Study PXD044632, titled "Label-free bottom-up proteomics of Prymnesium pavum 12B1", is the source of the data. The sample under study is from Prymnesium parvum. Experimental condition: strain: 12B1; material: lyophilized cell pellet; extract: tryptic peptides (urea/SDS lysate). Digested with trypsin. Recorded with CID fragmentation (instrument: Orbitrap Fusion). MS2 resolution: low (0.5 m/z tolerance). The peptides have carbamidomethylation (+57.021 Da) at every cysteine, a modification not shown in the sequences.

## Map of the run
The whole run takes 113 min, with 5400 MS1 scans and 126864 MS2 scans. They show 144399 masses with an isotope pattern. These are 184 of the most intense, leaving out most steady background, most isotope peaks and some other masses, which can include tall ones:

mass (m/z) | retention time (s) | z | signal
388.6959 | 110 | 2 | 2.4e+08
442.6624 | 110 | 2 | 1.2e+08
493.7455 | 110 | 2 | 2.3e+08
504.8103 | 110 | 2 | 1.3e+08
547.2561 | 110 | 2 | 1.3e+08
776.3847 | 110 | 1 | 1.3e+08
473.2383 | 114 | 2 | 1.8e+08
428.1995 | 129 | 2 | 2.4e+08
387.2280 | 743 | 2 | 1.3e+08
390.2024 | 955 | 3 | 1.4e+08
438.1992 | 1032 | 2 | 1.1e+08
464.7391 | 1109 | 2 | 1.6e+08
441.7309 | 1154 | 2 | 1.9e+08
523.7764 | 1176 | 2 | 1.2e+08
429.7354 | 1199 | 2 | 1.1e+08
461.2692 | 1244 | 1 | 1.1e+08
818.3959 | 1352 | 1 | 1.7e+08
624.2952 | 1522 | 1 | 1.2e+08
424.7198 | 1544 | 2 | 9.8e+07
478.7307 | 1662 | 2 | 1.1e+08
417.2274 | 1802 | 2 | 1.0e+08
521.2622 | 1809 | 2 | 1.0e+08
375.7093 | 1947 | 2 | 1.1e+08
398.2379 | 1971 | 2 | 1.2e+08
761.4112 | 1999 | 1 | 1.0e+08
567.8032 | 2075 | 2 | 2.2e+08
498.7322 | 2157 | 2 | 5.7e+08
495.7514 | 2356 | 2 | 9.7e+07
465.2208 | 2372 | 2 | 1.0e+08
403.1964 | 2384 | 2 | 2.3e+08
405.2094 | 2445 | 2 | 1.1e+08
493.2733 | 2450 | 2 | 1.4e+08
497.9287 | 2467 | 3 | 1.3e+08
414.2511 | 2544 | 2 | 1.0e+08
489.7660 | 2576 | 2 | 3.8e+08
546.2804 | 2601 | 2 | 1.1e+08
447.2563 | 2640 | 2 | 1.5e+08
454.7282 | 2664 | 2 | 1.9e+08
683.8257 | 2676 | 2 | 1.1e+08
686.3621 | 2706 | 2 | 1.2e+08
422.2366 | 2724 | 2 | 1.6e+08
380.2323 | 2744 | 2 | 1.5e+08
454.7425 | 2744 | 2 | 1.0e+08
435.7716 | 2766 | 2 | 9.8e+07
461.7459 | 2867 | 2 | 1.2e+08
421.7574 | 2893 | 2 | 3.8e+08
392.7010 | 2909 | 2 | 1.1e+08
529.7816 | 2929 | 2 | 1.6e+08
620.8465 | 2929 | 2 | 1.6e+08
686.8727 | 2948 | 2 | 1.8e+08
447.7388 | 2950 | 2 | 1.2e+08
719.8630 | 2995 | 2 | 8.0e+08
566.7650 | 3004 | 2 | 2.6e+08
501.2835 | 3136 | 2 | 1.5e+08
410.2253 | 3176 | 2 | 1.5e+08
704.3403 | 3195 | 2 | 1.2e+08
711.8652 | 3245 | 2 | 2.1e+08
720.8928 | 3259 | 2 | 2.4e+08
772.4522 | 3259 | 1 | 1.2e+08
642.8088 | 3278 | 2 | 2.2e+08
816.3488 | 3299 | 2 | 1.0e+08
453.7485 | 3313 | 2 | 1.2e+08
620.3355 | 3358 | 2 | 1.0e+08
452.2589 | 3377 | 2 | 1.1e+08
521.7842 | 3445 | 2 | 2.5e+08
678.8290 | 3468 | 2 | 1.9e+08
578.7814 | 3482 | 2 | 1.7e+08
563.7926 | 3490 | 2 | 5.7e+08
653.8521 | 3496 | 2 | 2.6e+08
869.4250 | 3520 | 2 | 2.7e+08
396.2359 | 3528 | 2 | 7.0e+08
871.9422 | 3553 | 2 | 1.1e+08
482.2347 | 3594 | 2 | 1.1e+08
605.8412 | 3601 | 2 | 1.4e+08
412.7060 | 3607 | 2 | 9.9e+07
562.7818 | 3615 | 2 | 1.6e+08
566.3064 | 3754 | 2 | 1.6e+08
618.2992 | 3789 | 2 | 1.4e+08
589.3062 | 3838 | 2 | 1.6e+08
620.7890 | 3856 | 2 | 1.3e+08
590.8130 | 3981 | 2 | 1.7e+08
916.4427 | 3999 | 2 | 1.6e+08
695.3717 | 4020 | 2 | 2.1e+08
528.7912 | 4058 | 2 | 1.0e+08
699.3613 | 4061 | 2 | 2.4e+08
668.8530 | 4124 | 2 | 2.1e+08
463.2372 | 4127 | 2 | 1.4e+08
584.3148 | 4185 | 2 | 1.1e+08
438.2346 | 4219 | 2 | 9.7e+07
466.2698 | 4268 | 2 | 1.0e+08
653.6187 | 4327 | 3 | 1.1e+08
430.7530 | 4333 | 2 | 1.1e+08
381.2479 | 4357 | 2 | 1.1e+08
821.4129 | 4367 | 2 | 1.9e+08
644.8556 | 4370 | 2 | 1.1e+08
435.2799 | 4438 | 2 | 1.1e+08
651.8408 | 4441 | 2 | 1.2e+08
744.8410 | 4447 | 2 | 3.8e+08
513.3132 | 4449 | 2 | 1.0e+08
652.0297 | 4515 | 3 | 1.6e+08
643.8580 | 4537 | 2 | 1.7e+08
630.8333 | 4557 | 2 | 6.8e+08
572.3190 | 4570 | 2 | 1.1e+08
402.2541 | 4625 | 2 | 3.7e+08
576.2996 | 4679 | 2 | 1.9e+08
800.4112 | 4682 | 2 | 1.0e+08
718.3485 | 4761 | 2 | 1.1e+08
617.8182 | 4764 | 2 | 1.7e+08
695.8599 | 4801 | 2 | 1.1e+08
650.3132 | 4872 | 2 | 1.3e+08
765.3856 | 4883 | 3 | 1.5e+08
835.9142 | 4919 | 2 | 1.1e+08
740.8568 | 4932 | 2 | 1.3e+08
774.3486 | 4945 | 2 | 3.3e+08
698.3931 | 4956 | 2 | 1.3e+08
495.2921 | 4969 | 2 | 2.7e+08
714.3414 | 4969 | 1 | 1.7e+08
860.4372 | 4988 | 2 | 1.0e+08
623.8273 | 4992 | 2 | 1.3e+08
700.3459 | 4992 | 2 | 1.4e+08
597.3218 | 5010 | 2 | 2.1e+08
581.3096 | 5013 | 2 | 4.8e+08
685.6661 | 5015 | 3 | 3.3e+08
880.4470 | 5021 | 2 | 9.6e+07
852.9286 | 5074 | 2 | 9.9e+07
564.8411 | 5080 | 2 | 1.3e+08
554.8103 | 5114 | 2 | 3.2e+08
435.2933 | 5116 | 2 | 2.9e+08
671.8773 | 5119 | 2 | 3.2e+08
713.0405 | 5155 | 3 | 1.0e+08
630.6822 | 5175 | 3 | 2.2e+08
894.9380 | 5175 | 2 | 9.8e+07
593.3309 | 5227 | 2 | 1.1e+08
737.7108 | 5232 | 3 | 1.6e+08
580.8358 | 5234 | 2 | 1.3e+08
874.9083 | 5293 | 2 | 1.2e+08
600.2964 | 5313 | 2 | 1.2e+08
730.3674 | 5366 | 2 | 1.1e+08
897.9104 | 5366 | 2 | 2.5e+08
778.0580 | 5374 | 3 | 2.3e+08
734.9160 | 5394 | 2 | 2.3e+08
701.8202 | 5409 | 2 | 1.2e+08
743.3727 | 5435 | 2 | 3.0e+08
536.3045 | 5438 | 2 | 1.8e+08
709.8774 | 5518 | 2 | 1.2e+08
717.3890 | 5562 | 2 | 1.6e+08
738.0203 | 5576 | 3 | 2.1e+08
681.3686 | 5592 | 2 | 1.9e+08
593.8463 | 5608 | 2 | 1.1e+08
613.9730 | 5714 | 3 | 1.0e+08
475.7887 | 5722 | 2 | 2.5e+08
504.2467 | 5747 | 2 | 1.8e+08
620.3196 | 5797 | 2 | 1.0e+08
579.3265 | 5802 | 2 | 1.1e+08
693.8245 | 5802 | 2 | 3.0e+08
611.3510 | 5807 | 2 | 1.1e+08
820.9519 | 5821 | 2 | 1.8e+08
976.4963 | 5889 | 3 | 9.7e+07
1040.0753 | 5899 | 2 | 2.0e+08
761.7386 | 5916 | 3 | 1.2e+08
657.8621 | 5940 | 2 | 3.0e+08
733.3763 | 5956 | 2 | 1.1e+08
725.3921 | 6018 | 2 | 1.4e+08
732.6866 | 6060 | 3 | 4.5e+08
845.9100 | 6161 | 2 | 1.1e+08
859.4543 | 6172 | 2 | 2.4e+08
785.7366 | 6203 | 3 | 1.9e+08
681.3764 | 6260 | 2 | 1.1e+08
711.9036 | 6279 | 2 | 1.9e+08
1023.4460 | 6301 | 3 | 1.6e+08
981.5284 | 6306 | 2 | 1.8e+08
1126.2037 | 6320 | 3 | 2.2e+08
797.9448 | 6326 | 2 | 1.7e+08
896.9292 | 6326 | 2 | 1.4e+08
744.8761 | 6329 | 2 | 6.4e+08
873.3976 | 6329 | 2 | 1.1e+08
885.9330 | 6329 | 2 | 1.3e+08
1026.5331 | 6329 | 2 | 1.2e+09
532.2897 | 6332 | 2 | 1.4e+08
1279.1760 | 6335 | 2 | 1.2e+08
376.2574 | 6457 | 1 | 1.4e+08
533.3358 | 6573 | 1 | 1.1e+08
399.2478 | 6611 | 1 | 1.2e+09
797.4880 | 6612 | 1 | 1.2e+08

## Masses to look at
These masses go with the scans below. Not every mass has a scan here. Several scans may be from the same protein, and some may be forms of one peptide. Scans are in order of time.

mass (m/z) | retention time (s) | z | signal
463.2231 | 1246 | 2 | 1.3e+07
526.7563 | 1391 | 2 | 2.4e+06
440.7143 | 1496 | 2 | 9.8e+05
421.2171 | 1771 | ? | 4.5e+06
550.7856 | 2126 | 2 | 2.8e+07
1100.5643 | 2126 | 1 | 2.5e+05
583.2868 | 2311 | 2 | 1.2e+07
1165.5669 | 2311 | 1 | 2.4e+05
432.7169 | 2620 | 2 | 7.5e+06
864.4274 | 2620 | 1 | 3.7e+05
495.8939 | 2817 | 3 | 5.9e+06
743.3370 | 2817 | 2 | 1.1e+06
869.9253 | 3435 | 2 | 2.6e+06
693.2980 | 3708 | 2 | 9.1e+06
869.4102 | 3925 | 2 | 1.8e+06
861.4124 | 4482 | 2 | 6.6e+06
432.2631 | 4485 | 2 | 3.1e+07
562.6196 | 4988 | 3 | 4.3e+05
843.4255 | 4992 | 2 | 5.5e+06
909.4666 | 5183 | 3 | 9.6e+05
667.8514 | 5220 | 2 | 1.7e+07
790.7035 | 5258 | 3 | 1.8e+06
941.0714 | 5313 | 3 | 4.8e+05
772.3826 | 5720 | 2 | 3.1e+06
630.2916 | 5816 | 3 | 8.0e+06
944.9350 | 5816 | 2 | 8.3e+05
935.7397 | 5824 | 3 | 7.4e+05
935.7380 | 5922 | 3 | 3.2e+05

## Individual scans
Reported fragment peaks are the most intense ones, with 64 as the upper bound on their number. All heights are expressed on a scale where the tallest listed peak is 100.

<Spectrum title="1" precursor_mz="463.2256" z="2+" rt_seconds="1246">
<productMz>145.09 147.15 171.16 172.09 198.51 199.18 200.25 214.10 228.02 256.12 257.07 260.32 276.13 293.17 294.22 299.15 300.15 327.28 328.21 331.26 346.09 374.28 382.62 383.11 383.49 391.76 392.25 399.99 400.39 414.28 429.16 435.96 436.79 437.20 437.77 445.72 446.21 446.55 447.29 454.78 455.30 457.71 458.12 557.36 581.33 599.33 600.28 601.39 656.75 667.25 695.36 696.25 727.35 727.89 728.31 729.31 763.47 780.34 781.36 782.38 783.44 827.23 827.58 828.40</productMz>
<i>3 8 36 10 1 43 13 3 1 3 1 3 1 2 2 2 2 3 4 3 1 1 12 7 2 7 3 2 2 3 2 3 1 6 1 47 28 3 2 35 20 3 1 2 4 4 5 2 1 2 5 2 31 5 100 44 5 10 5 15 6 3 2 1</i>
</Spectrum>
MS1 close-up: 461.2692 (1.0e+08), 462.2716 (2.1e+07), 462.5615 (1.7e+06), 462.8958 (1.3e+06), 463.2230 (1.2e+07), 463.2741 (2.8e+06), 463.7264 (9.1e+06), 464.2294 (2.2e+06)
Sequence: VVGAYCEK (confidence 55%)
Protein: Clathrin heavy chain (AB1Y20_005212, A0AB34J4Q6), if the peptide is right
Identified fragments:
147.15  y1
171.16  a2
199.18  b2
256.12  b3
327.28  b4
581.33  y4-H2O
599.33  y4
727.35  y6

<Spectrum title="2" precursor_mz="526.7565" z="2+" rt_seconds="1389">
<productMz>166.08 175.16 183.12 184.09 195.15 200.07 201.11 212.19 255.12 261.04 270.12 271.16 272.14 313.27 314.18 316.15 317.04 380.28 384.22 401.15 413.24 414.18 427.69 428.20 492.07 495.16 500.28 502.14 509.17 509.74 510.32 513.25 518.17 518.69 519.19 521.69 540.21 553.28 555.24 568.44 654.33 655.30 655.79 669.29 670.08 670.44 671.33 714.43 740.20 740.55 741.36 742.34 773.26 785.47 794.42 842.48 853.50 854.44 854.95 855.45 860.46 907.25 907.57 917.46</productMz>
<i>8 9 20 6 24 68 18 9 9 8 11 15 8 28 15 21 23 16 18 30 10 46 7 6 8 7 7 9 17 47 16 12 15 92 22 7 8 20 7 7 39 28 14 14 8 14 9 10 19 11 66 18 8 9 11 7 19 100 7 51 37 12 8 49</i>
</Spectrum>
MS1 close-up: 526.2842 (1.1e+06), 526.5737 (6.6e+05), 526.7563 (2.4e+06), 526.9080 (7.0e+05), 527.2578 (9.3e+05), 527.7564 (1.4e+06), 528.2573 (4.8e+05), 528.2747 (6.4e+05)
Sequence: AQLAEM[+15.9949]M[+15.9949]VK (confidence 90%)
Protein: Clathrin heavy chain (AB1Y20_005212, A0AB34J4Q6)
Identified fragments:
183.12  b2-NH3
200.07  b2
313.27  b3
384.22  b4
495.16  b5-H2O
513.25  b5
518.69  parent-NH3++
540.21  y4
669.29  y5
740.20  y6
853.50  y7

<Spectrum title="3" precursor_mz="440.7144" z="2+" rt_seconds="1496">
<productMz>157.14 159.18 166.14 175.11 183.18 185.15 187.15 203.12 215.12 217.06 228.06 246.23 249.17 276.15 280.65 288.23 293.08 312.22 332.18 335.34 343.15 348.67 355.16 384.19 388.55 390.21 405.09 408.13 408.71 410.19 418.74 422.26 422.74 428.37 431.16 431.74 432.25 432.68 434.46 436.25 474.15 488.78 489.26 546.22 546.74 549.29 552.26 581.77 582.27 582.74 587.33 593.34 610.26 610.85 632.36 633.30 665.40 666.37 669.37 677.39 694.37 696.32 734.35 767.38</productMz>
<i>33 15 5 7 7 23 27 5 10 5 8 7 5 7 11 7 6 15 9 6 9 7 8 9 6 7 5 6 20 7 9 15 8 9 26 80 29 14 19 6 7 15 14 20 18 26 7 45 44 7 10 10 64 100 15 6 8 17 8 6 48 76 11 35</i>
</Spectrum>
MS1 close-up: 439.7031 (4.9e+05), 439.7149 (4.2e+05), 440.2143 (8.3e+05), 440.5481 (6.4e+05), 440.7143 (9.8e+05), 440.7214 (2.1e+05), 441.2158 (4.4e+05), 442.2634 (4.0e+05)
Sequence: IAM[+15.9949]LCEK (confidence 99%)
Protein: Clathrin heavy chain (AB1Y20_005212, A0AB34J4Q6)
Identified fragments:
157.14  a2
185.15  b2
276.15  y2
332.18  b3
348.67  y5++
384.19  y6++
431.74  parent-H2O++
436.25  y3
549.29  y4
587.33  b5-H2O
696.32  y5
734.35  b6
767.38  y6

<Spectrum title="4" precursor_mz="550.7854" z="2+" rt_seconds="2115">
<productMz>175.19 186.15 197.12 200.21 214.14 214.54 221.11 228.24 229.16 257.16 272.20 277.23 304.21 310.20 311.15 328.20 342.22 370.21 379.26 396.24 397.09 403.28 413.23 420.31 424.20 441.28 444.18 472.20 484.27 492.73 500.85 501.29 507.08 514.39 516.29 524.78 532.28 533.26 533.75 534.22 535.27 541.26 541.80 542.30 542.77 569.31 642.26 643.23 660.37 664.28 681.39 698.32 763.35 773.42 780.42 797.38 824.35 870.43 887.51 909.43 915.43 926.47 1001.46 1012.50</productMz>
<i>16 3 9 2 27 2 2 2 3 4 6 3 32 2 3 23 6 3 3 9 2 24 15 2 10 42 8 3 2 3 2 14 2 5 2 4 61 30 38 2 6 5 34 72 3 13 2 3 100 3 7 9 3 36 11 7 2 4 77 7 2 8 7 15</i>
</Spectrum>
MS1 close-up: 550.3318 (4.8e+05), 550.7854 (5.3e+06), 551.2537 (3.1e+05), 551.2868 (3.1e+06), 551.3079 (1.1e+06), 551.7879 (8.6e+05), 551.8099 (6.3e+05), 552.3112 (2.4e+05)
Sequence: VNNLQEVER (confidence 99%)
Protein: Clathrin heavy chain (AB1Y20_005212, A0AB34J4Q6)
Identified fragments:
175.19  y1
186.15  a2
197.12  b2-NH3
214.14  b2
304.21  y2
310.20  b3-H2O
311.15  b3-NH3
328.20  b3
403.28  y3
413.23  a4
424.20  b4-NH3
441.28  b4
501.29  y8++
514.39  y4-H2O
532.28  y4
541.80  parent-H2O++
569.31  b5
642.26  y5-H2O
660.37  y5
681.39  b6-NH3
698.32  b6
773.42  y6
780.42  b7-NH3
797.38  b7
870.43  y7-NH3
887.51  y7
909.43  b8-NH3
926.47  b8
1001.46  y8

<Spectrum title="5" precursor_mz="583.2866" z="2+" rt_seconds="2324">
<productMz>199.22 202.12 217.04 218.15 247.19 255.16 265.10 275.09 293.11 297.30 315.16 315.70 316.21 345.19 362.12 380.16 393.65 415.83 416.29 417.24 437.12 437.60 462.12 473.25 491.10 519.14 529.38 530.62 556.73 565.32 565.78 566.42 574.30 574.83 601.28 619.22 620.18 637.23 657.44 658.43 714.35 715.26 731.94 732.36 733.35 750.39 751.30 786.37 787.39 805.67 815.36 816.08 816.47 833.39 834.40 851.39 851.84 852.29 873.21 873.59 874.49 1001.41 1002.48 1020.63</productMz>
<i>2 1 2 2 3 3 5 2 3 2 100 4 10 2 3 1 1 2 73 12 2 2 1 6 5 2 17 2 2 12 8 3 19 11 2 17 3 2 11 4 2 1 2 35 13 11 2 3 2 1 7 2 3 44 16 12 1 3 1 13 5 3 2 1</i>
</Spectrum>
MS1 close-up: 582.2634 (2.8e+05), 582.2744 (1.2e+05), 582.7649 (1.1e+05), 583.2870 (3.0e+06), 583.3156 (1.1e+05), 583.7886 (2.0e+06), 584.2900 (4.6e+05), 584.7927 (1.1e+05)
Sequence: EYSEQLTPAK (confidence 99%)
Protein: Clathrin heavy chain (AB1Y20_005212, A0AB34J4Q6)
Identified fragments:
218.15  y2
275.09  b2-H2O
293.11  b2
297.30  y3-H2O
315.16  y3
362.12  b3-H2O
416.29  y4
417.24  y4 iso1
491.10  b4-H2O
529.38  y5
574.30  parent-H2O++
619.22  b5-H2O
637.23  b5
657.44  y6
658.43  y6 iso1
732.36  b6-H2O
750.39  b6
751.30  b6 iso1
786.37  y7
787.39  y7 iso1
833.39  b7-H2O
851.39  b7
873.59  y8
874.49  y8 iso1
1001.41  b9-H2O

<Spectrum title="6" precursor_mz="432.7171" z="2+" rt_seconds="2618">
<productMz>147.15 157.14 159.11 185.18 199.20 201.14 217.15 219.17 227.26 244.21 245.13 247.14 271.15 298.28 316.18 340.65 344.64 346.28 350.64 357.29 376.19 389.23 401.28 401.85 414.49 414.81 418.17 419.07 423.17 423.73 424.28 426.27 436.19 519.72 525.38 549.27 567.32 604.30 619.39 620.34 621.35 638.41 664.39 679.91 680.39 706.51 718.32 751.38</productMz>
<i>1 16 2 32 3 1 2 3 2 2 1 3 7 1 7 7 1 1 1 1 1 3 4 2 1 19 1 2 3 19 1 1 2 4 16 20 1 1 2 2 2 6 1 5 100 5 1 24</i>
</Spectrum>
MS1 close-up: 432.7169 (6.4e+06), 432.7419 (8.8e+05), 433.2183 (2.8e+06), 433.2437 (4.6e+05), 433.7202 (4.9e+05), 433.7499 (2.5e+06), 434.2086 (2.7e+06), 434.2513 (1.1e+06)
Compared with scan 3, the neutral mass is about 15.99 Da lighter. Shared peaks include that scan's b2 and y4. Moved by the same mass, divided by the ion's charge: that scan's b3 to 316.18, y5 to 680.39, y5++ to 340.65, y6 to 751.38.
Sequence: IAMLCEK (confidence 99%)
Protein: Clathrin heavy chain (AB1Y20_005212, A0AB34J4Q6)
Identified fragments:
157.14  a2
185.18  b2
316.18  b3
340.65  y5++
401.28  a4
423.73  parent-H2O++
549.27  y4
680.39  y5
751.38  y6

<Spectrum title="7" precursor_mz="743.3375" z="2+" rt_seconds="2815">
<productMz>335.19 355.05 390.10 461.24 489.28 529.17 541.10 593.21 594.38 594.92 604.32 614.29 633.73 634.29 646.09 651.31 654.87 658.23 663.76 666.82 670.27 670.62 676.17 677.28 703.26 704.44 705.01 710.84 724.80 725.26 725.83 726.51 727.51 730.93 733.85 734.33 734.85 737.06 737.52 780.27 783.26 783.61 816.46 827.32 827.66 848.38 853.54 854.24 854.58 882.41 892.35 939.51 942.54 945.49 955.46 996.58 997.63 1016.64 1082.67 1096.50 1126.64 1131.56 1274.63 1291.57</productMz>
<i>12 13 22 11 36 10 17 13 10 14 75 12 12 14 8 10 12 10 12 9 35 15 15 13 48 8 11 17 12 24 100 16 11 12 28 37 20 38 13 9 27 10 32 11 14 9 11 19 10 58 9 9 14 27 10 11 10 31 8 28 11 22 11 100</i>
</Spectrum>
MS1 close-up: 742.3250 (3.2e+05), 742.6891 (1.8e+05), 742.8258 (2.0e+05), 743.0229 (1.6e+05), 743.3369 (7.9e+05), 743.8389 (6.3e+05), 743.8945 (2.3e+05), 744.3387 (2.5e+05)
Sequence: GHCDAELVDVTNR (confidence 99%)
Protein: Clathrin heavy chain (AB1Y20_005212, A0AB34J4Q6)
Identified fragments:
355.05  b3
390.10  y3
489.28  y4
541.10  b5
604.32  y5
670.27  b6
703.26  y6
704.44  y6 iso1
734.33  parent-H2O++
783.26  b7
816.46  y7
882.41  b8
945.49  y8
1016.64  y9
1096.50  b10
1131.56  y10
1291.57  y11

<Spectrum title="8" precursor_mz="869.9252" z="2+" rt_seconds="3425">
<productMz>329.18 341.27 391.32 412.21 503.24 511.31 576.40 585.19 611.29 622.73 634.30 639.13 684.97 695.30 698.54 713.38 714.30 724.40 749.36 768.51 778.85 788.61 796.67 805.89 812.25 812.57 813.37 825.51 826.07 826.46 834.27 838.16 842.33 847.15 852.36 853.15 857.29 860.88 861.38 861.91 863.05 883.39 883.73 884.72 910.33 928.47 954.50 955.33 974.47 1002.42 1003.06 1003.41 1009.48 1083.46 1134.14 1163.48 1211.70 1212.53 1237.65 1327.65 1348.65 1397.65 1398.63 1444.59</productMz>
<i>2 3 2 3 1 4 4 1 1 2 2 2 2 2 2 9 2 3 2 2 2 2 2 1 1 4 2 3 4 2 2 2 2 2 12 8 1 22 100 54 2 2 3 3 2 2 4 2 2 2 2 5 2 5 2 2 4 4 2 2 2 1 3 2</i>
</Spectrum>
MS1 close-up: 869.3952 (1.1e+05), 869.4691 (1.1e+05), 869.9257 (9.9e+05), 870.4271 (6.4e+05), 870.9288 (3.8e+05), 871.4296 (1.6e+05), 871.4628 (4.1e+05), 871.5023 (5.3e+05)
Sequence: QNEGVQEAAVHNALMK (confidence 99%)
Protein: Clathrin heavy chain (AB1Y20_005212, A0AB34J4Q6)
Identified fragments:
412.21  b4-NH3
511.31  b5-NH3
576.40  y5
695.30  y6-H2O
713.38  y6
714.30  y6 iso1
812.57  y7
861.38  parent-H2O++
861.91  parent-NH3++
883.73  y8
954.50  y9
955.33  y9 iso1
1083.46  y10
1163.48  b11
1211.70  y11

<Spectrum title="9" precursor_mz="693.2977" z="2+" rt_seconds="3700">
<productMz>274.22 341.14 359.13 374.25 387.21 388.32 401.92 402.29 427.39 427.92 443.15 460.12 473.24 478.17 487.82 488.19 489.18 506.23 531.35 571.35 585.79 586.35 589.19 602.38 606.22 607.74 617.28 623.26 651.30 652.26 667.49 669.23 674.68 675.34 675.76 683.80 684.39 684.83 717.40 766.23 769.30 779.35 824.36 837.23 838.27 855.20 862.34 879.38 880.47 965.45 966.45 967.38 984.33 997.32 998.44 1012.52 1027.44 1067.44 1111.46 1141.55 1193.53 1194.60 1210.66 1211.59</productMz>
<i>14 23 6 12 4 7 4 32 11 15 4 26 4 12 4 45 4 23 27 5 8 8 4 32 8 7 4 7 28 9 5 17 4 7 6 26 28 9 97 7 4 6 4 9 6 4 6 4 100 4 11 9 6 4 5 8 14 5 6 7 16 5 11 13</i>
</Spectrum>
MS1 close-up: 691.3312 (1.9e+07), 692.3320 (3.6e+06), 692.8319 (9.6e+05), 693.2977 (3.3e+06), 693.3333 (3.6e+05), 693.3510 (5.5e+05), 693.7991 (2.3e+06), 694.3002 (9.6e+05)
Sequence: EDNFYDAEQVR (confidence 99%)
Protein: Clathrin heavy chain (AB1Y20_005212, A0AB34J4Q6)
Identified fragments:
274.22  y2
341.14  b3-H2O
359.13  b3
402.29  y3
478.17  a4
488.19  b4-H2O
506.23  b4
531.35  y4
571.35  y9++
602.38  y5
651.30  b5-H2O
669.23  b5
684.39  parent-H2O++
717.40  y6
766.23  b6-H2O
880.47  y7
966.45  b8-H2O
984.33  b8
1027.44  y8
1141.55  y9
1193.53  b10-H2O
1211.59  b10

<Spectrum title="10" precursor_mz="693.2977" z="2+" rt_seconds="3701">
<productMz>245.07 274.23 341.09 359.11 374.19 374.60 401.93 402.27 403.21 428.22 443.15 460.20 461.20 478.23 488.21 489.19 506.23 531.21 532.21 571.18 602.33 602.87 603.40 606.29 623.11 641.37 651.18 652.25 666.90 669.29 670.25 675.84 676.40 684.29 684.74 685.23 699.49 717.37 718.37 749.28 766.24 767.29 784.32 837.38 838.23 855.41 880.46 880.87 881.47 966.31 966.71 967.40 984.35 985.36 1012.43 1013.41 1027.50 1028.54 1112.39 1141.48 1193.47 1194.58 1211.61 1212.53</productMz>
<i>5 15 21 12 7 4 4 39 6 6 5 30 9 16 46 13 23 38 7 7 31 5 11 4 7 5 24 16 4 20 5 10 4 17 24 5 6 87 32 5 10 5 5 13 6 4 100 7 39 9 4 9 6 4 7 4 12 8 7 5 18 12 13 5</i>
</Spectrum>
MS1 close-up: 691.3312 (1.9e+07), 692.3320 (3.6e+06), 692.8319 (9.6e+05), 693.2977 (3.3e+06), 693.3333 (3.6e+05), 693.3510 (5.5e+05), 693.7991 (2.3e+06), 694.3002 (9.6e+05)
Same precursor as scan 9 and at about the same time. The peaks in common include that scan's y2, y3, y4, y5, y6, y7, y8 and y9.
Sequence: EDNFYDAEQVR (confidence 99%)
Protein: Clathrin heavy chain (AB1Y20_005212, A0AB34J4Q6)
Identified fragments:
245.07  b2
274.23  y2
341.09  b3-H2O
359.11  b3
402.27  y3
403.21  y3 iso1
478.23  a4
488.21  b4-H2O
506.23  b4
531.21  y4
532.21  y4 iso1
602.33  y5
641.37  a5
651.18  b5-H2O
669.29  b5
670.25  b5 iso1
684.29  parent-H2O++
699.49  y6-H2O
717.37  y6
718.37  y6 iso1
766.24  b6-H2O
784.32  b6
837.38  b7-H2O
855.41  b7
880.46  y7
966.31  b8-H2O
967.40  b8-NH3
984.35  b8
985.36  b8 iso1
1027.50  y8
1028.54  y8 iso1
1112.39  b9
1141.48  y9
1193.47  b10-H2O
1194.58  b10-H2O iso1
1211.61  b10
1212.53  b10 iso1

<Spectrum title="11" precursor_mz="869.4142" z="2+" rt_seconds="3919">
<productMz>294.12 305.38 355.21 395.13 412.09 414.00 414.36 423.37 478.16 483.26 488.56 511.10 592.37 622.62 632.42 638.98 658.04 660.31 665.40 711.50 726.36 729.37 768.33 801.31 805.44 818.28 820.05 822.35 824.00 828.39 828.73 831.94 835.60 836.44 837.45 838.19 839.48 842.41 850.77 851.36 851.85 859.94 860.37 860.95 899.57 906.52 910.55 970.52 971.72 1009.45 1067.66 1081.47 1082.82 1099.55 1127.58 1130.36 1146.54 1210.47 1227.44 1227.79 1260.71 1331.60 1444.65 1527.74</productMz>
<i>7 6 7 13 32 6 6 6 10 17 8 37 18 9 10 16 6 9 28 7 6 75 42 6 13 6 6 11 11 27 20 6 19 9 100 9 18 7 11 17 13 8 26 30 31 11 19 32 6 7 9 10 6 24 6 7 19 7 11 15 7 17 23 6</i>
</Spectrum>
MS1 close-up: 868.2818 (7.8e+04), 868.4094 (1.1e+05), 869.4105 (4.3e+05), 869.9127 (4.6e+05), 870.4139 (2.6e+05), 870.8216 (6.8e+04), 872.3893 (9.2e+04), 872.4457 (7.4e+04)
Sequence: [-17.0265]-QNEGVQEAAVHNALM[+15.9949]K (confidence 99%)
Protein: Clathrin heavy chain (AB1Y20_005212, A0AB34J4Q6)
Identified fragments:
294.12  y2
355.21  b3
395.13  b4-NH3
412.09  b4
478.16  y4
483.26  a5
511.10  b5
592.37  y5
711.50  y6-H2O
729.37  y6
768.33  b7
822.35  b8-NH3
828.39  y7
839.48  b8
860.37  parent-H2O++
899.57  y8
910.55  b9
970.52  y9
1009.45  b10
1081.47  y10-H2O
1099.55  y10
1146.54  b11
1210.47  y11-NH3
1227.79  y11
1260.71  b12
1331.60  b13
1444.65  b14

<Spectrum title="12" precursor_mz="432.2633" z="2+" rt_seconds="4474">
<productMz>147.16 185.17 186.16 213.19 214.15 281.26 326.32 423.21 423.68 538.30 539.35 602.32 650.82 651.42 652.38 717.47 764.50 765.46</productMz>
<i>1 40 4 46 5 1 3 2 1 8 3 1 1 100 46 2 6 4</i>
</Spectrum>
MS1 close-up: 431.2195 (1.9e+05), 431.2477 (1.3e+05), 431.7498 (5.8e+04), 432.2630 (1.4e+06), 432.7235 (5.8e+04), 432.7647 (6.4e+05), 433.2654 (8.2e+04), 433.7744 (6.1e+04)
Sequence: VLIDYIK (confidence 50%); or VIIDYLK (confidence 50%)
Protein: Clathrin heavy chain (AB1Y20_005212, A0AB34J4Q6)
Identified fragments for the first candidate:
147.16  y1
185.17  a2
213.19  b2
326.32  b3
538.30  y4
539.35  y4 iso1
651.42  y5
652.38  y5 iso1
717.47  b6
764.50  y6
765.46  y6 iso1

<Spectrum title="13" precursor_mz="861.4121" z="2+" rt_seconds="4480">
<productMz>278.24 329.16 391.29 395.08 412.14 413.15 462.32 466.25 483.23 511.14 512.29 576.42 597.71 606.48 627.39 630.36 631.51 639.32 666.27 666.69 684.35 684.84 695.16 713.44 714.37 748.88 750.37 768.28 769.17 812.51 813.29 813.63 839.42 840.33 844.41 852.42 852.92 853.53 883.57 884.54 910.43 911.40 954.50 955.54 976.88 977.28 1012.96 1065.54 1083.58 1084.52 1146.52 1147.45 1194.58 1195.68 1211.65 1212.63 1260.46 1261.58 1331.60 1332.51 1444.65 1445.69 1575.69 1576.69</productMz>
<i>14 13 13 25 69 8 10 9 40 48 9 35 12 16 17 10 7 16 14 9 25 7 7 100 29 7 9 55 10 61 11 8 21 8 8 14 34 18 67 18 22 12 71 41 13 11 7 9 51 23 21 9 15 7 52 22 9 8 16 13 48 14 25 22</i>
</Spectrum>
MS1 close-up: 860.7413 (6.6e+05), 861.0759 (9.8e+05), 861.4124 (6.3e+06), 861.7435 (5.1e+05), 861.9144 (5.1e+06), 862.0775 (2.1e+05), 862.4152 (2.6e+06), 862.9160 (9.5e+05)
Compared with scan 11, this peptide measures about 16.00 Da lighter. Recurring here: that scan's b5, b7, b8, b9, b11, b12, b13 and b14. Shifted by that mass: that scan's y2 to 278.24, y4 to 462.32, y5 to 576.42, y6 to 713.44, y7 to 812.51.
Sequence: [-17.0265]-QNEGVQEAAVHNALMK (confidence 99%)
Protein: Clathrin heavy chain (AB1Y20_005212, A0AB34J4Q6)
Identified fragments:
278.24  y2
391.29  y3
395.08  b4-NH3
412.14  b4
413.15  b4 iso1
462.32  y4
483.23  a5
511.14  b5
512.29  b5 iso1
576.42  y5
606.48  y11++
639.32  b6
666.27  b13++
684.35  y13++
713.44  y6
714.37  y6 iso1
748.88  y14++
750.37  b7-H2O
768.28  b7
769.17  b7 iso1
812.51  y7
839.42  b8
840.33  b8 iso1
852.42  parent-H2O++
883.57  y8
884.54  y8 iso1
910.43  b9
911.40  b9 iso1
954.50  y9
955.54  y9 iso1
1065.54  y10-H2O
1083.58  y10
1084.52  y10 iso1
1146.52  b11
1147.45  b11 iso1
1194.58  y11-NH3
1195.68  y11-NH3 iso1
1211.65  y11
1212.63  y11 iso1
1260.46  b12
1261.58  b12 iso1
1331.60  b13
1332.51  b13 iso1
1444.65  b14
1445.69  b14 iso1
1575.69  b15
1576.69  b15 iso1

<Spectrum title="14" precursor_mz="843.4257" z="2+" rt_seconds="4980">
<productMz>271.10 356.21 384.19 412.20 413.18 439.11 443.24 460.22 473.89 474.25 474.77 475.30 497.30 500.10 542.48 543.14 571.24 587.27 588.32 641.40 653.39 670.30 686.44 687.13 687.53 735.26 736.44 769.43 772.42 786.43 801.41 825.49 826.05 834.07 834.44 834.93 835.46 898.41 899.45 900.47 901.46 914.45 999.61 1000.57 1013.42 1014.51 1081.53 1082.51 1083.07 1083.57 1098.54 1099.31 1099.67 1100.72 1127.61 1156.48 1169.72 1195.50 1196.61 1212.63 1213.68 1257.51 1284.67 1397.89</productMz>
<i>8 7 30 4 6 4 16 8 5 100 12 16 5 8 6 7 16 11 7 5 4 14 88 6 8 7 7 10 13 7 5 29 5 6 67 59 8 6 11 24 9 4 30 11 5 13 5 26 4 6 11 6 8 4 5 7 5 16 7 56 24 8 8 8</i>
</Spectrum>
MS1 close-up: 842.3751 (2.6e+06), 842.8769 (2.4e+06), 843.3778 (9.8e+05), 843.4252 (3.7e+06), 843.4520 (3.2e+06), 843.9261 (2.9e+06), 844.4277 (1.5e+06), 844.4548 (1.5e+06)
Sequence: QCIDAVVQNALPETK (confidence 99%)
Protein: Clathrin heavy chain (AB1Y20_005212, A0AB34J4Q6)
Identified fragments:
271.10  b2-H2O
384.19  b3-H2O
474.25  y4
500.10  b4-NH3
571.24  b5-NH3
587.27  y5
641.40  y6-NH3
670.30  b6-NH3
769.43  b7-NH3
772.42  y7
786.43  b7
834.44  parent-H2O++
900.47  y8
901.46  y8 iso1
914.45  b8
999.61  y9
1000.57  y9 iso1
1082.51  b10-NH3
1098.54  y10
1169.72  y11
1195.50  b11-NH3
1196.61  b11-NH3 iso1
1212.63  b11
1213.68  b11 iso1
1284.67  y12
1397.89  y13

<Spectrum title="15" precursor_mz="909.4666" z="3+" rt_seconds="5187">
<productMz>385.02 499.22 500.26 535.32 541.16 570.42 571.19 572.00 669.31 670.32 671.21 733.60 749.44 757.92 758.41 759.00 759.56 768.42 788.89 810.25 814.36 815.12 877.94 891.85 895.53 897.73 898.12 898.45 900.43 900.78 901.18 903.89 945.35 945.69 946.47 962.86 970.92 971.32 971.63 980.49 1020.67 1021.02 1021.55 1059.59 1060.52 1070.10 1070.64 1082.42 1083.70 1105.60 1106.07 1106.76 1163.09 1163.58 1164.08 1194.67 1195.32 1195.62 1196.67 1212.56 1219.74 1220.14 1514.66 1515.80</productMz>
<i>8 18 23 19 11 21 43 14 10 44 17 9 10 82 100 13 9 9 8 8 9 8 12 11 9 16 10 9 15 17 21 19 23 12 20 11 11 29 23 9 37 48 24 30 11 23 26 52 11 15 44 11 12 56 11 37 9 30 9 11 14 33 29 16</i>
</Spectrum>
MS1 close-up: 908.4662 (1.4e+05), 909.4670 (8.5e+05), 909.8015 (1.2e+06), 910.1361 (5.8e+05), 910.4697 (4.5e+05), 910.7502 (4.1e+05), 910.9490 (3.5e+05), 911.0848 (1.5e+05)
Sequence: QCIDAVVQNALPETKNPDVVSTTVK (confidence 99%)
Protein: Clathrin heavy chain (AB1Y20_005212, A0AB34J4Q6)
Identified fragments:
385.02  b3-NH3
535.32  y5
571.19  b5-NH3
572.00  b5-NH3 iso1
757.92  y14++
814.36  y15++
891.85  b16++
945.35  y9
971.32  y18++
1021.02  y19++
1059.59  y10
1060.52  y10 iso1
1070.10  y20++
1082.42  b10-NH3
1106.07  y21++
1163.58  y22++
1212.56  b11
1220.14  y23++
1514.66  y14
1515.80  y14 iso1

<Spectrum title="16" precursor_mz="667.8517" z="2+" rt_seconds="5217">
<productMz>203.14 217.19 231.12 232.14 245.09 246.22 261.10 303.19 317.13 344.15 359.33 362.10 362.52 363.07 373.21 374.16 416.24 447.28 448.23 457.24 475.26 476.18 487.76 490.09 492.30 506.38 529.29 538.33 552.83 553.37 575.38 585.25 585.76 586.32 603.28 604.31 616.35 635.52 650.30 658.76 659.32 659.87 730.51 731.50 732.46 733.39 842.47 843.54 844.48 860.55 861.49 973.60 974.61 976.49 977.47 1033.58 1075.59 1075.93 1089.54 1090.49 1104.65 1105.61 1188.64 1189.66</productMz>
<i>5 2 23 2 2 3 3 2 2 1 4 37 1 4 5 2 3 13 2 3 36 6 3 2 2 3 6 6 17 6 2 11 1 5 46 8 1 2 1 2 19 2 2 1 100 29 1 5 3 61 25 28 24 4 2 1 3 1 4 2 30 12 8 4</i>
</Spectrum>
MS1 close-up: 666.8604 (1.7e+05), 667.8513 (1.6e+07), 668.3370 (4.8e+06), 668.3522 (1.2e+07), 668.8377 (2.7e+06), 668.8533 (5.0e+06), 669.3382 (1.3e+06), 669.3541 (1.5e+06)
Sequence: TEMIQPEFIVK (confidence 99%)
Protein: Clathrin heavy chain (AB1Y20_005212, A0AB34J4Q6)
Identified fragments:
203.14  a2
231.12  b2
246.22  y2
359.33  y3
362.10  b3
447.28  a4
457.24  b4-H2O
475.26  b4
476.18  b4 iso1
506.38  y4
552.83  y9++
585.25  b5-H2O
603.28  b5
604.31  b5 iso1
732.46  y6
733.39  y6 iso1
843.54  y7-NH3
844.48  y7-NH3 iso1
860.55  y7
861.49  y7 iso1
973.60  y8
976.49  b8
977.47  b8 iso1
1089.54  b9
1090.49  b9 iso1
1104.65  y9
1105.61  y9 iso1
1188.64  b10
1189.66  b10 iso1

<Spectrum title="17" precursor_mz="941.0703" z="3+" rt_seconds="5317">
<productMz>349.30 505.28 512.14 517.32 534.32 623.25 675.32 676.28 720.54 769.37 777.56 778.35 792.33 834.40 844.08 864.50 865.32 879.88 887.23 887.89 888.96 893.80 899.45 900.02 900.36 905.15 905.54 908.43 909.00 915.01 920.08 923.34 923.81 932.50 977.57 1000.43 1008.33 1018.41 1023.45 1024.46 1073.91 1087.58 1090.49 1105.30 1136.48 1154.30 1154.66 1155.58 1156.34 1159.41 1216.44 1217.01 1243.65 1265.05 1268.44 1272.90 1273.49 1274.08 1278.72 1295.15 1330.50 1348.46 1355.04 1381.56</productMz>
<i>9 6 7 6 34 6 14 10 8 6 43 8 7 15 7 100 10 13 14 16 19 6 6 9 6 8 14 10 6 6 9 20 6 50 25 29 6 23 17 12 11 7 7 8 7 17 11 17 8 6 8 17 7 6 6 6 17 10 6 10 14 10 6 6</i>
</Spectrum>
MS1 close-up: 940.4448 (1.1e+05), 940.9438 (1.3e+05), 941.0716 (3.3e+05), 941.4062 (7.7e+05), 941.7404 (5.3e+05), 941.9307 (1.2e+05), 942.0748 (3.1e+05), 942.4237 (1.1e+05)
Sequence: IYIDM[+15.9949]NNRPEEYLMSNM[+15.9949]YYDSK (confidence 95%)
Protein: Clathrin heavy chain (AB1Y20_005212, A0AB34J4Q6)
Identified fragments:
349.30  y3
505.28  b4
675.32  y5
777.56  b12++
834.40  b13++
900.02  b14++
1000.43  b16++
1018.41  b8-H2O
1023.45  y8
1024.46  y8 iso1
1073.91  b17++
1136.48  y9-H2O
1154.30  y9
1155.58  b18++
1216.44  y19++
1273.49  y20++

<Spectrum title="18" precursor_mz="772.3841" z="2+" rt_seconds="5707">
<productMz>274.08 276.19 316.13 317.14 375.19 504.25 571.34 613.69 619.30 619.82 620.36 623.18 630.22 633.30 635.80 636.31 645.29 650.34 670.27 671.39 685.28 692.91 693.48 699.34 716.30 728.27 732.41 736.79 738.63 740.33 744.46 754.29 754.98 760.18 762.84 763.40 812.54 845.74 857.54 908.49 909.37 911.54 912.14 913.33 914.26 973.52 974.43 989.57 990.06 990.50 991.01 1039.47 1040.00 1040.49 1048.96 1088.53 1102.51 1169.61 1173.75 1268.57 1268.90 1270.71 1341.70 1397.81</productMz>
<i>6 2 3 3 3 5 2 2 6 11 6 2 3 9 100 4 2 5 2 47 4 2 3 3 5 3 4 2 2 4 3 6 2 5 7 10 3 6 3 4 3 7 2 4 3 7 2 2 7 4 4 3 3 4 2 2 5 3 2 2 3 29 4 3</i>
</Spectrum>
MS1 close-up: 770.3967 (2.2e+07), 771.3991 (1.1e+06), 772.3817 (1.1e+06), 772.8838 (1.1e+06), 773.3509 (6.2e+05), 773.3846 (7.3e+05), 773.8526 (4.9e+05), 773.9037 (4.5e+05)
Sequence: AMAPAEQLVEEVEK (confidence 99%)
Protein: Clathrin heavy chain (AB1Y20_005212, A0AB34J4Q6)
Identified fragments:
274.08  b3
276.19  y2
375.19  y3
504.25  y4
571.34  b6
633.30  y5
635.80  y11++
671.39  y12++
699.34  b7
732.41  y6
763.40  parent-H2O++
812.54  b8
911.54  b9
973.52  y8
974.43  y8 iso1
1040.49  b10
1102.51  y9
1169.61  b11
1268.57  b12
1270.71  y11
1341.70  y12

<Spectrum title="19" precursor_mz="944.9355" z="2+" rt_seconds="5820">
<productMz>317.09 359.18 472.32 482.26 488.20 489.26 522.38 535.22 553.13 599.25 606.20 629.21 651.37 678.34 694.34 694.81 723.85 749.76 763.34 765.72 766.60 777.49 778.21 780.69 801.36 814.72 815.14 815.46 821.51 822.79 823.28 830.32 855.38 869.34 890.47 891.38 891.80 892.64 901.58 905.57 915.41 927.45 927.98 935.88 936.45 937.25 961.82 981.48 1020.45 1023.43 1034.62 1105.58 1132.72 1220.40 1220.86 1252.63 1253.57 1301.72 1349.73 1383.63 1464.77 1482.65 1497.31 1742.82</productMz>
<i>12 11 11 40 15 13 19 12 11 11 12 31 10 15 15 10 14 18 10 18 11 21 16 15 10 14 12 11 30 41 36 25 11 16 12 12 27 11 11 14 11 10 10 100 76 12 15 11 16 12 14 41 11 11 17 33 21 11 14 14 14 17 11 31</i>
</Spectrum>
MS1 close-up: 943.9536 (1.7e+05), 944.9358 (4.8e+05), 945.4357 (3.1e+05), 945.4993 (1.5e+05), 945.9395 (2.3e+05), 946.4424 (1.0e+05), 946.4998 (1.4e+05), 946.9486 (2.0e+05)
Relative to scan 9, the neutral mass is about 503.28 Da heavier. Recurring here: that scan's b3. Moved by the same mass: scan 9's y2 to 777.49 (y6 here), y3 to 905.57 (y7 here), y4 to 1034.62 (y8 here), y5 to 1105.58 (y9 here), y6 to 1220.86 (y10 here).
Sequence: EDNFYDAEQVRDFLK (confidence 99%)
Protein: Clathrin heavy chain (AB1Y20_005212, A0AB34J4Q6)
Identified fragments:
359.18  b3
488.20  b4-H2O
522.38  y4
651.37  b5-H2O
678.34  y5
777.49  y6
815.46  b13++
822.79  y13++
855.38  b7
905.57  y7
935.88  parent-H2O++
1034.62  y8
1105.58  y9
1220.86  y10
1349.73  b11-H2O
1383.63  y11
1464.77  b12-H2O
1482.65  b12
1742.82  b14

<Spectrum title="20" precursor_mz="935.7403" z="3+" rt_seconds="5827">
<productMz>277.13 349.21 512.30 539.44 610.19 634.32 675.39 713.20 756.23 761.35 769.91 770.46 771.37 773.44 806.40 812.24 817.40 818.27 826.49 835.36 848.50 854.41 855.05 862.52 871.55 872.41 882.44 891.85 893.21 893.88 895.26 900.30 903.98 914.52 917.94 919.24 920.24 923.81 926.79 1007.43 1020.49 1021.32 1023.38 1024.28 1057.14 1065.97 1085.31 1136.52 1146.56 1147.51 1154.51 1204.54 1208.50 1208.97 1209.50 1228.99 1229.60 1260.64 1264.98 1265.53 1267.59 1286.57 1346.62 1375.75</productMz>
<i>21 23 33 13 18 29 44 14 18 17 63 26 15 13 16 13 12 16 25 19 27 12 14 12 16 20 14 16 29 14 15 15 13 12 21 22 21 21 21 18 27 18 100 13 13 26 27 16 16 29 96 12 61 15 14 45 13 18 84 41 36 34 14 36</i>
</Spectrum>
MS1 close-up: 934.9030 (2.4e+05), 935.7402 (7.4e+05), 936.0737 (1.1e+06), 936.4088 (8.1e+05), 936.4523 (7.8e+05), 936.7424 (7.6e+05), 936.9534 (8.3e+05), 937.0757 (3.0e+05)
Compared with scan 17, this peptide measures about 15.99 Da lighter. The peaks in common include that scan's b14++, y3, y5 and y9. Shifted by that mass, divided by the ion's charge: scan 17's b12++ to 769.91, b13++ to 826.49, b17++ to 1065.97, b18++ to 1147.51, y8 to 1007.43.
Sequence: IYIDMNNRPEEYLM[+15.9949]SNMYYDSK (confidence 70%); or IYIDMNNRPEEYLMSNM[+15.9949]YYDSK (confidence 25%)
Protein: Clathrin heavy chain (AB1Y20_005212, A0AB34J4Q6)
Identified fragments for the first candidate:
277.13  b2
349.21  y3
512.30  y4
634.32  y10++
675.39  y5
769.91  b12++
806.40  y6
817.40  b13-H2O++
826.49  b13++
900.30  b14++
1007.43  y8
1020.49  b8
1021.32  b8 iso1
1057.14  b17-H2O++
1065.97  b17++
1136.52  y9-H2O
1147.51  b18++
1154.51  y9
1208.50  y19++
1228.99  b19++
1264.98  y20++
1267.59  y10
1286.57  b20++
1346.62  y21++
1375.75  b11

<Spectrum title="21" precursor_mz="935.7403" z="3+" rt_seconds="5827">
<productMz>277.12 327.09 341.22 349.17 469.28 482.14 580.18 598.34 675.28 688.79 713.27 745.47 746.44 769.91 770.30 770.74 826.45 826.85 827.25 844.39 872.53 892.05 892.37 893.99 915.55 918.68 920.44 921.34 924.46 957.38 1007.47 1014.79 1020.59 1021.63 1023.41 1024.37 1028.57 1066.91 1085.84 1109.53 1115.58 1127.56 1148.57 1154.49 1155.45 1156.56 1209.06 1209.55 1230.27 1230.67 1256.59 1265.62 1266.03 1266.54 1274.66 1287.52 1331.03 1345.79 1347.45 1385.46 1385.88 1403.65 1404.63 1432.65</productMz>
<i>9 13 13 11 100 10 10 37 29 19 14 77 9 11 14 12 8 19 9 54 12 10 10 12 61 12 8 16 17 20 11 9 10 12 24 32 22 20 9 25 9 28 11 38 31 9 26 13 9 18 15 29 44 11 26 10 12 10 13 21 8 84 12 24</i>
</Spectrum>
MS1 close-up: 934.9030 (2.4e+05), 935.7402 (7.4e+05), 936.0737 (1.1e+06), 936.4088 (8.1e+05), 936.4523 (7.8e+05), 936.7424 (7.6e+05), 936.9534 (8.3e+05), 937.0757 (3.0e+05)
Compared with scan 17, the neutral mass is about 15.99 Da lighter. Recurring here: that scan's y3, y5, y8 and y9. Moved by the same mass, divided by the ion's charge: that scan's b13++ to 826.85, b14++ to 892.05.
Sequence: IYIDMNNRPEEYLMSNM[+15.9949]YYDSK (confidence 65%); or IYIDMNNRPEEYLM[+15.9949]SNMYYDSK (confidence 30%)
Protein: Clathrin heavy chain (AB1Y20_005212, A0AB34J4Q6)
Identified fragments for the first candidate:
277.12  b2
349.17  y3
675.28  y5
688.79  b11++
770.30  b12++
826.85  b13++
892.05  b14++
1020.59  b8
1023.41  y8
1028.57  y16++
1085.84  y17++
1154.49  y9
1155.45  y9 iso1

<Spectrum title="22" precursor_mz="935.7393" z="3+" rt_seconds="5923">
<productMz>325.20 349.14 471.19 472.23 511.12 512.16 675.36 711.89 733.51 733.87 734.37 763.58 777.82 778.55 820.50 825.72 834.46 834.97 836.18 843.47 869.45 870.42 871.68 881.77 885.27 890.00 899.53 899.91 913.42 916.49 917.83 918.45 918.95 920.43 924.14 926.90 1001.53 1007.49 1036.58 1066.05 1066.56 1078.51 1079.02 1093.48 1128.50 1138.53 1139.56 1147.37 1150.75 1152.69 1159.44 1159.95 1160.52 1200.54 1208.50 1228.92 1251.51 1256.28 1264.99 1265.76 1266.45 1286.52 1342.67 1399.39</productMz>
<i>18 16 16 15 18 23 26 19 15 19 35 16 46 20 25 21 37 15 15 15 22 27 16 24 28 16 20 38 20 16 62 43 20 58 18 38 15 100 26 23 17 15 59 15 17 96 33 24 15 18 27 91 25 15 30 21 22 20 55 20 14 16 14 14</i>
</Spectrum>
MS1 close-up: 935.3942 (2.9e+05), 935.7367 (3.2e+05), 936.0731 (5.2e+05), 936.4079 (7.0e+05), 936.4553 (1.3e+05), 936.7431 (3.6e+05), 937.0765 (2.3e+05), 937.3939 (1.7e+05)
Compared with scan 17, the neutral mass is about 15.99 Da lighter. Recurring here: scan 17's b12++, b13++, b14++, y3 and y5. Shifted by that mass, divided by the ion's charge: scan 17's b17++ to 1066.05, y8 to 1007.49, y9 to 1138.53, y19++ to 1208.50.
Sequence: IYIDM[+15.9949]NNRPEEYLMSNMYYDSK (confidence 99%)
Protein: Clathrin heavy chain (AB1Y20_005212, A0AB34J4Q6)
Identified fragments:
349.14  y3
512.16  y4
675.36  y5
763.58  y12-H2O++
777.82  b12++
834.46  b13++
899.91  b14++
920.43  y7
1007.49  y8
1036.58  b8
1066.05  b17++
1138.53  y9
1139.56  y9 iso1
1208.50  y19++
1251.51  y10
1256.28  y20-H2O++
1264.99  y20++
1286.52  b20++

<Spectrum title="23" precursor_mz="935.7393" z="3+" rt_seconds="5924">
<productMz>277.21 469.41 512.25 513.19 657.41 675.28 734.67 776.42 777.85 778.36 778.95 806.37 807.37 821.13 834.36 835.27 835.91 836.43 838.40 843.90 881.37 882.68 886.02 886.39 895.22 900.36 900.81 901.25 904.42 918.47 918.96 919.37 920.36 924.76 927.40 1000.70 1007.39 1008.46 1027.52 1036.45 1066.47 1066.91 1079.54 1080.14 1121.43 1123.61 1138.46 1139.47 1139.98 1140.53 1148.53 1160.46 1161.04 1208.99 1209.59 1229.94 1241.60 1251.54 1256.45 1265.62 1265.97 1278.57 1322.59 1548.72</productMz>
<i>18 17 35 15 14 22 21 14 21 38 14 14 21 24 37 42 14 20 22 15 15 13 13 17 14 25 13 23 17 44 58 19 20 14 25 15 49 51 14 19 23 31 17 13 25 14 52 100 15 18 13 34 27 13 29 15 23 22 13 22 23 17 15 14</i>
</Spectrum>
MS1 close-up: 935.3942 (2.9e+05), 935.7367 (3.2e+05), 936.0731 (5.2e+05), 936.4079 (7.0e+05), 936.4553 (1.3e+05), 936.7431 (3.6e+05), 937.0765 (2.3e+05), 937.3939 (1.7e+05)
The same precursor as scan 22 and at about the same time. Shared peaks include scan 22's b14++, y4, y5, y7, y8, y9, y10 and y19++.
Sequence: IYIDM[+15.9949]NNRPEEYLMSNMYYDSK (confidence 99%)
Protein: Clathrin heavy chain (AB1Y20_005212, A0AB34J4Q6)
Identified fragments:
277.21  b2
512.25  y4
513.19  y4 iso1
675.28  y5
777.85  b12++
806.37  y6
834.36  b13++
843.90  y20+++
900.36  b14++
920.36  y7
1000.70  b16++
1007.39  y8
1008.46  a8
1036.45  b8
1121.43  y9-NH3
1138.46  y9
1208.99  y19++
1251.54  y10

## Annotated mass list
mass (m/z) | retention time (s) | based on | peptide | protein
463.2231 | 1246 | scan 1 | VVGAYCEK (uncertain) | Clathrin heavy chain (A0AB34J4Q6), if the peptide is right
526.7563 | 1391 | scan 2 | AQLAEM[+15.9949]M[+15.9949]VK | Clathrin heavy chain (A0AB34J4Q6)
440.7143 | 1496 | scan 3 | IAM[+15.9949]LCEK | Clathrin heavy chain (A0AB34J4Q6)
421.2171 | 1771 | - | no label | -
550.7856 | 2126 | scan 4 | VNNLQEVER | Clathrin heavy chain (A0AB34J4Q6)
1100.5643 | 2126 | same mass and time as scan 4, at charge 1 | VNNLQEVER | Clathrin heavy chain (A0AB34J4Q6)
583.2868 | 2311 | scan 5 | EYSEQLTPAK | Clathrin heavy chain (A0AB34J4Q6)
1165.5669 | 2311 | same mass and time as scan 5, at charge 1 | EYSEQLTPAK | Clathrin heavy chain (A0AB34J4Q6)
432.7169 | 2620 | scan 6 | IAMLCEK | Clathrin heavy chain (A0AB34J4Q6)
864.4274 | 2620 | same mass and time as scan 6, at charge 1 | IAMLCEK | Clathrin heavy chain (A0AB34J4Q6)
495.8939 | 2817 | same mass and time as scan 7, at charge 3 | GHCDAELVDVTNR | Clathrin heavy chain (A0AB34J4Q6)
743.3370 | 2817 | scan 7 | GHCDAELVDVTNR | Clathrin heavy chain (A0AB34J4Q6)
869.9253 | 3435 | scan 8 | QNEGVQEAAVHNALMK | Clathrin heavy chain (A0AB34J4Q6)
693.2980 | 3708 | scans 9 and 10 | EDNFYDAEQVR | Clathrin heavy chain (A0AB34J4Q6)
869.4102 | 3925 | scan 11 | [-17.0265]-QNEGVQEAAVHNALM[+15.9949]K | Clathrin heavy chain (A0AB34J4Q6)
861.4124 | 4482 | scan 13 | [-17.0265]-QNEGVQEAAVHNALMK | Clathrin heavy chain (A0AB34J4Q6)
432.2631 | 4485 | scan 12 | VLIDYIK (I or L uncertain) | Clathrin heavy chain (A0AB34J4Q6)
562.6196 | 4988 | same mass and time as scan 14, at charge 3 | QCIDAVVQNALPETK | Clathrin heavy chain (A0AB34J4Q6)
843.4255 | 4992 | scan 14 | QCIDAVVQNALPETK | Clathrin heavy chain (A0AB34J4Q6)
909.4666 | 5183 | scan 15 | QCIDAVVQNALPETKNPDVVSTTVK | Clathrin heavy chain (A0AB34J4Q6)
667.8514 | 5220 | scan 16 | TEMIQPEFIVK | Clathrin heavy chain (A0AB34J4Q6)
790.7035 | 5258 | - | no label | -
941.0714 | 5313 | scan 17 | IYIDM[+15.9949]NNRPEEYLMSNM[+15.9949]YYDSK | Clathrin heavy chain (A0AB34J4Q6)
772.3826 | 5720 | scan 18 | AMAPAEQLVEEVEK | Clathrin heavy chain (A0AB34J4Q6)
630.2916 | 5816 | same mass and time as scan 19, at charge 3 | EDNFYDAEQVRDFLK | Clathrin heavy chain (A0AB34J4Q6)
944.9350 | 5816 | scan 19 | EDNFYDAEQVRDFLK | Clathrin heavy chain (A0AB34J4Q6)
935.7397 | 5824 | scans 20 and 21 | IYIDMNNRPEEYLM[+15.9949]SNMYYDSK (site uncertain) | Clathrin heavy chain (A0AB34J4Q6)
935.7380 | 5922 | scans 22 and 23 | IYIDM[+15.9949]NNRPEEYLMSNMYYDSK | Clathrin heavy chain (A0AB34J4Q6)

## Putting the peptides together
- Scans 2, 3, 4, 5, 6, 7, 8, 9, 10, 11, 12, 13, 14, 15, 16, 17, 18, 19, 20, 21, 22 and 23: 14 peptides of Clathrin heavy chain (AB1Y20_005212, A0AB34J4Q6). These scans cover residues 14-20, 44-54, 89-98, 139-147, 151-165, 239-252, 267-304, 325-337, 370-394, 485-491 and 515-523 of its 1069 residues. Scan 1 may belong here too.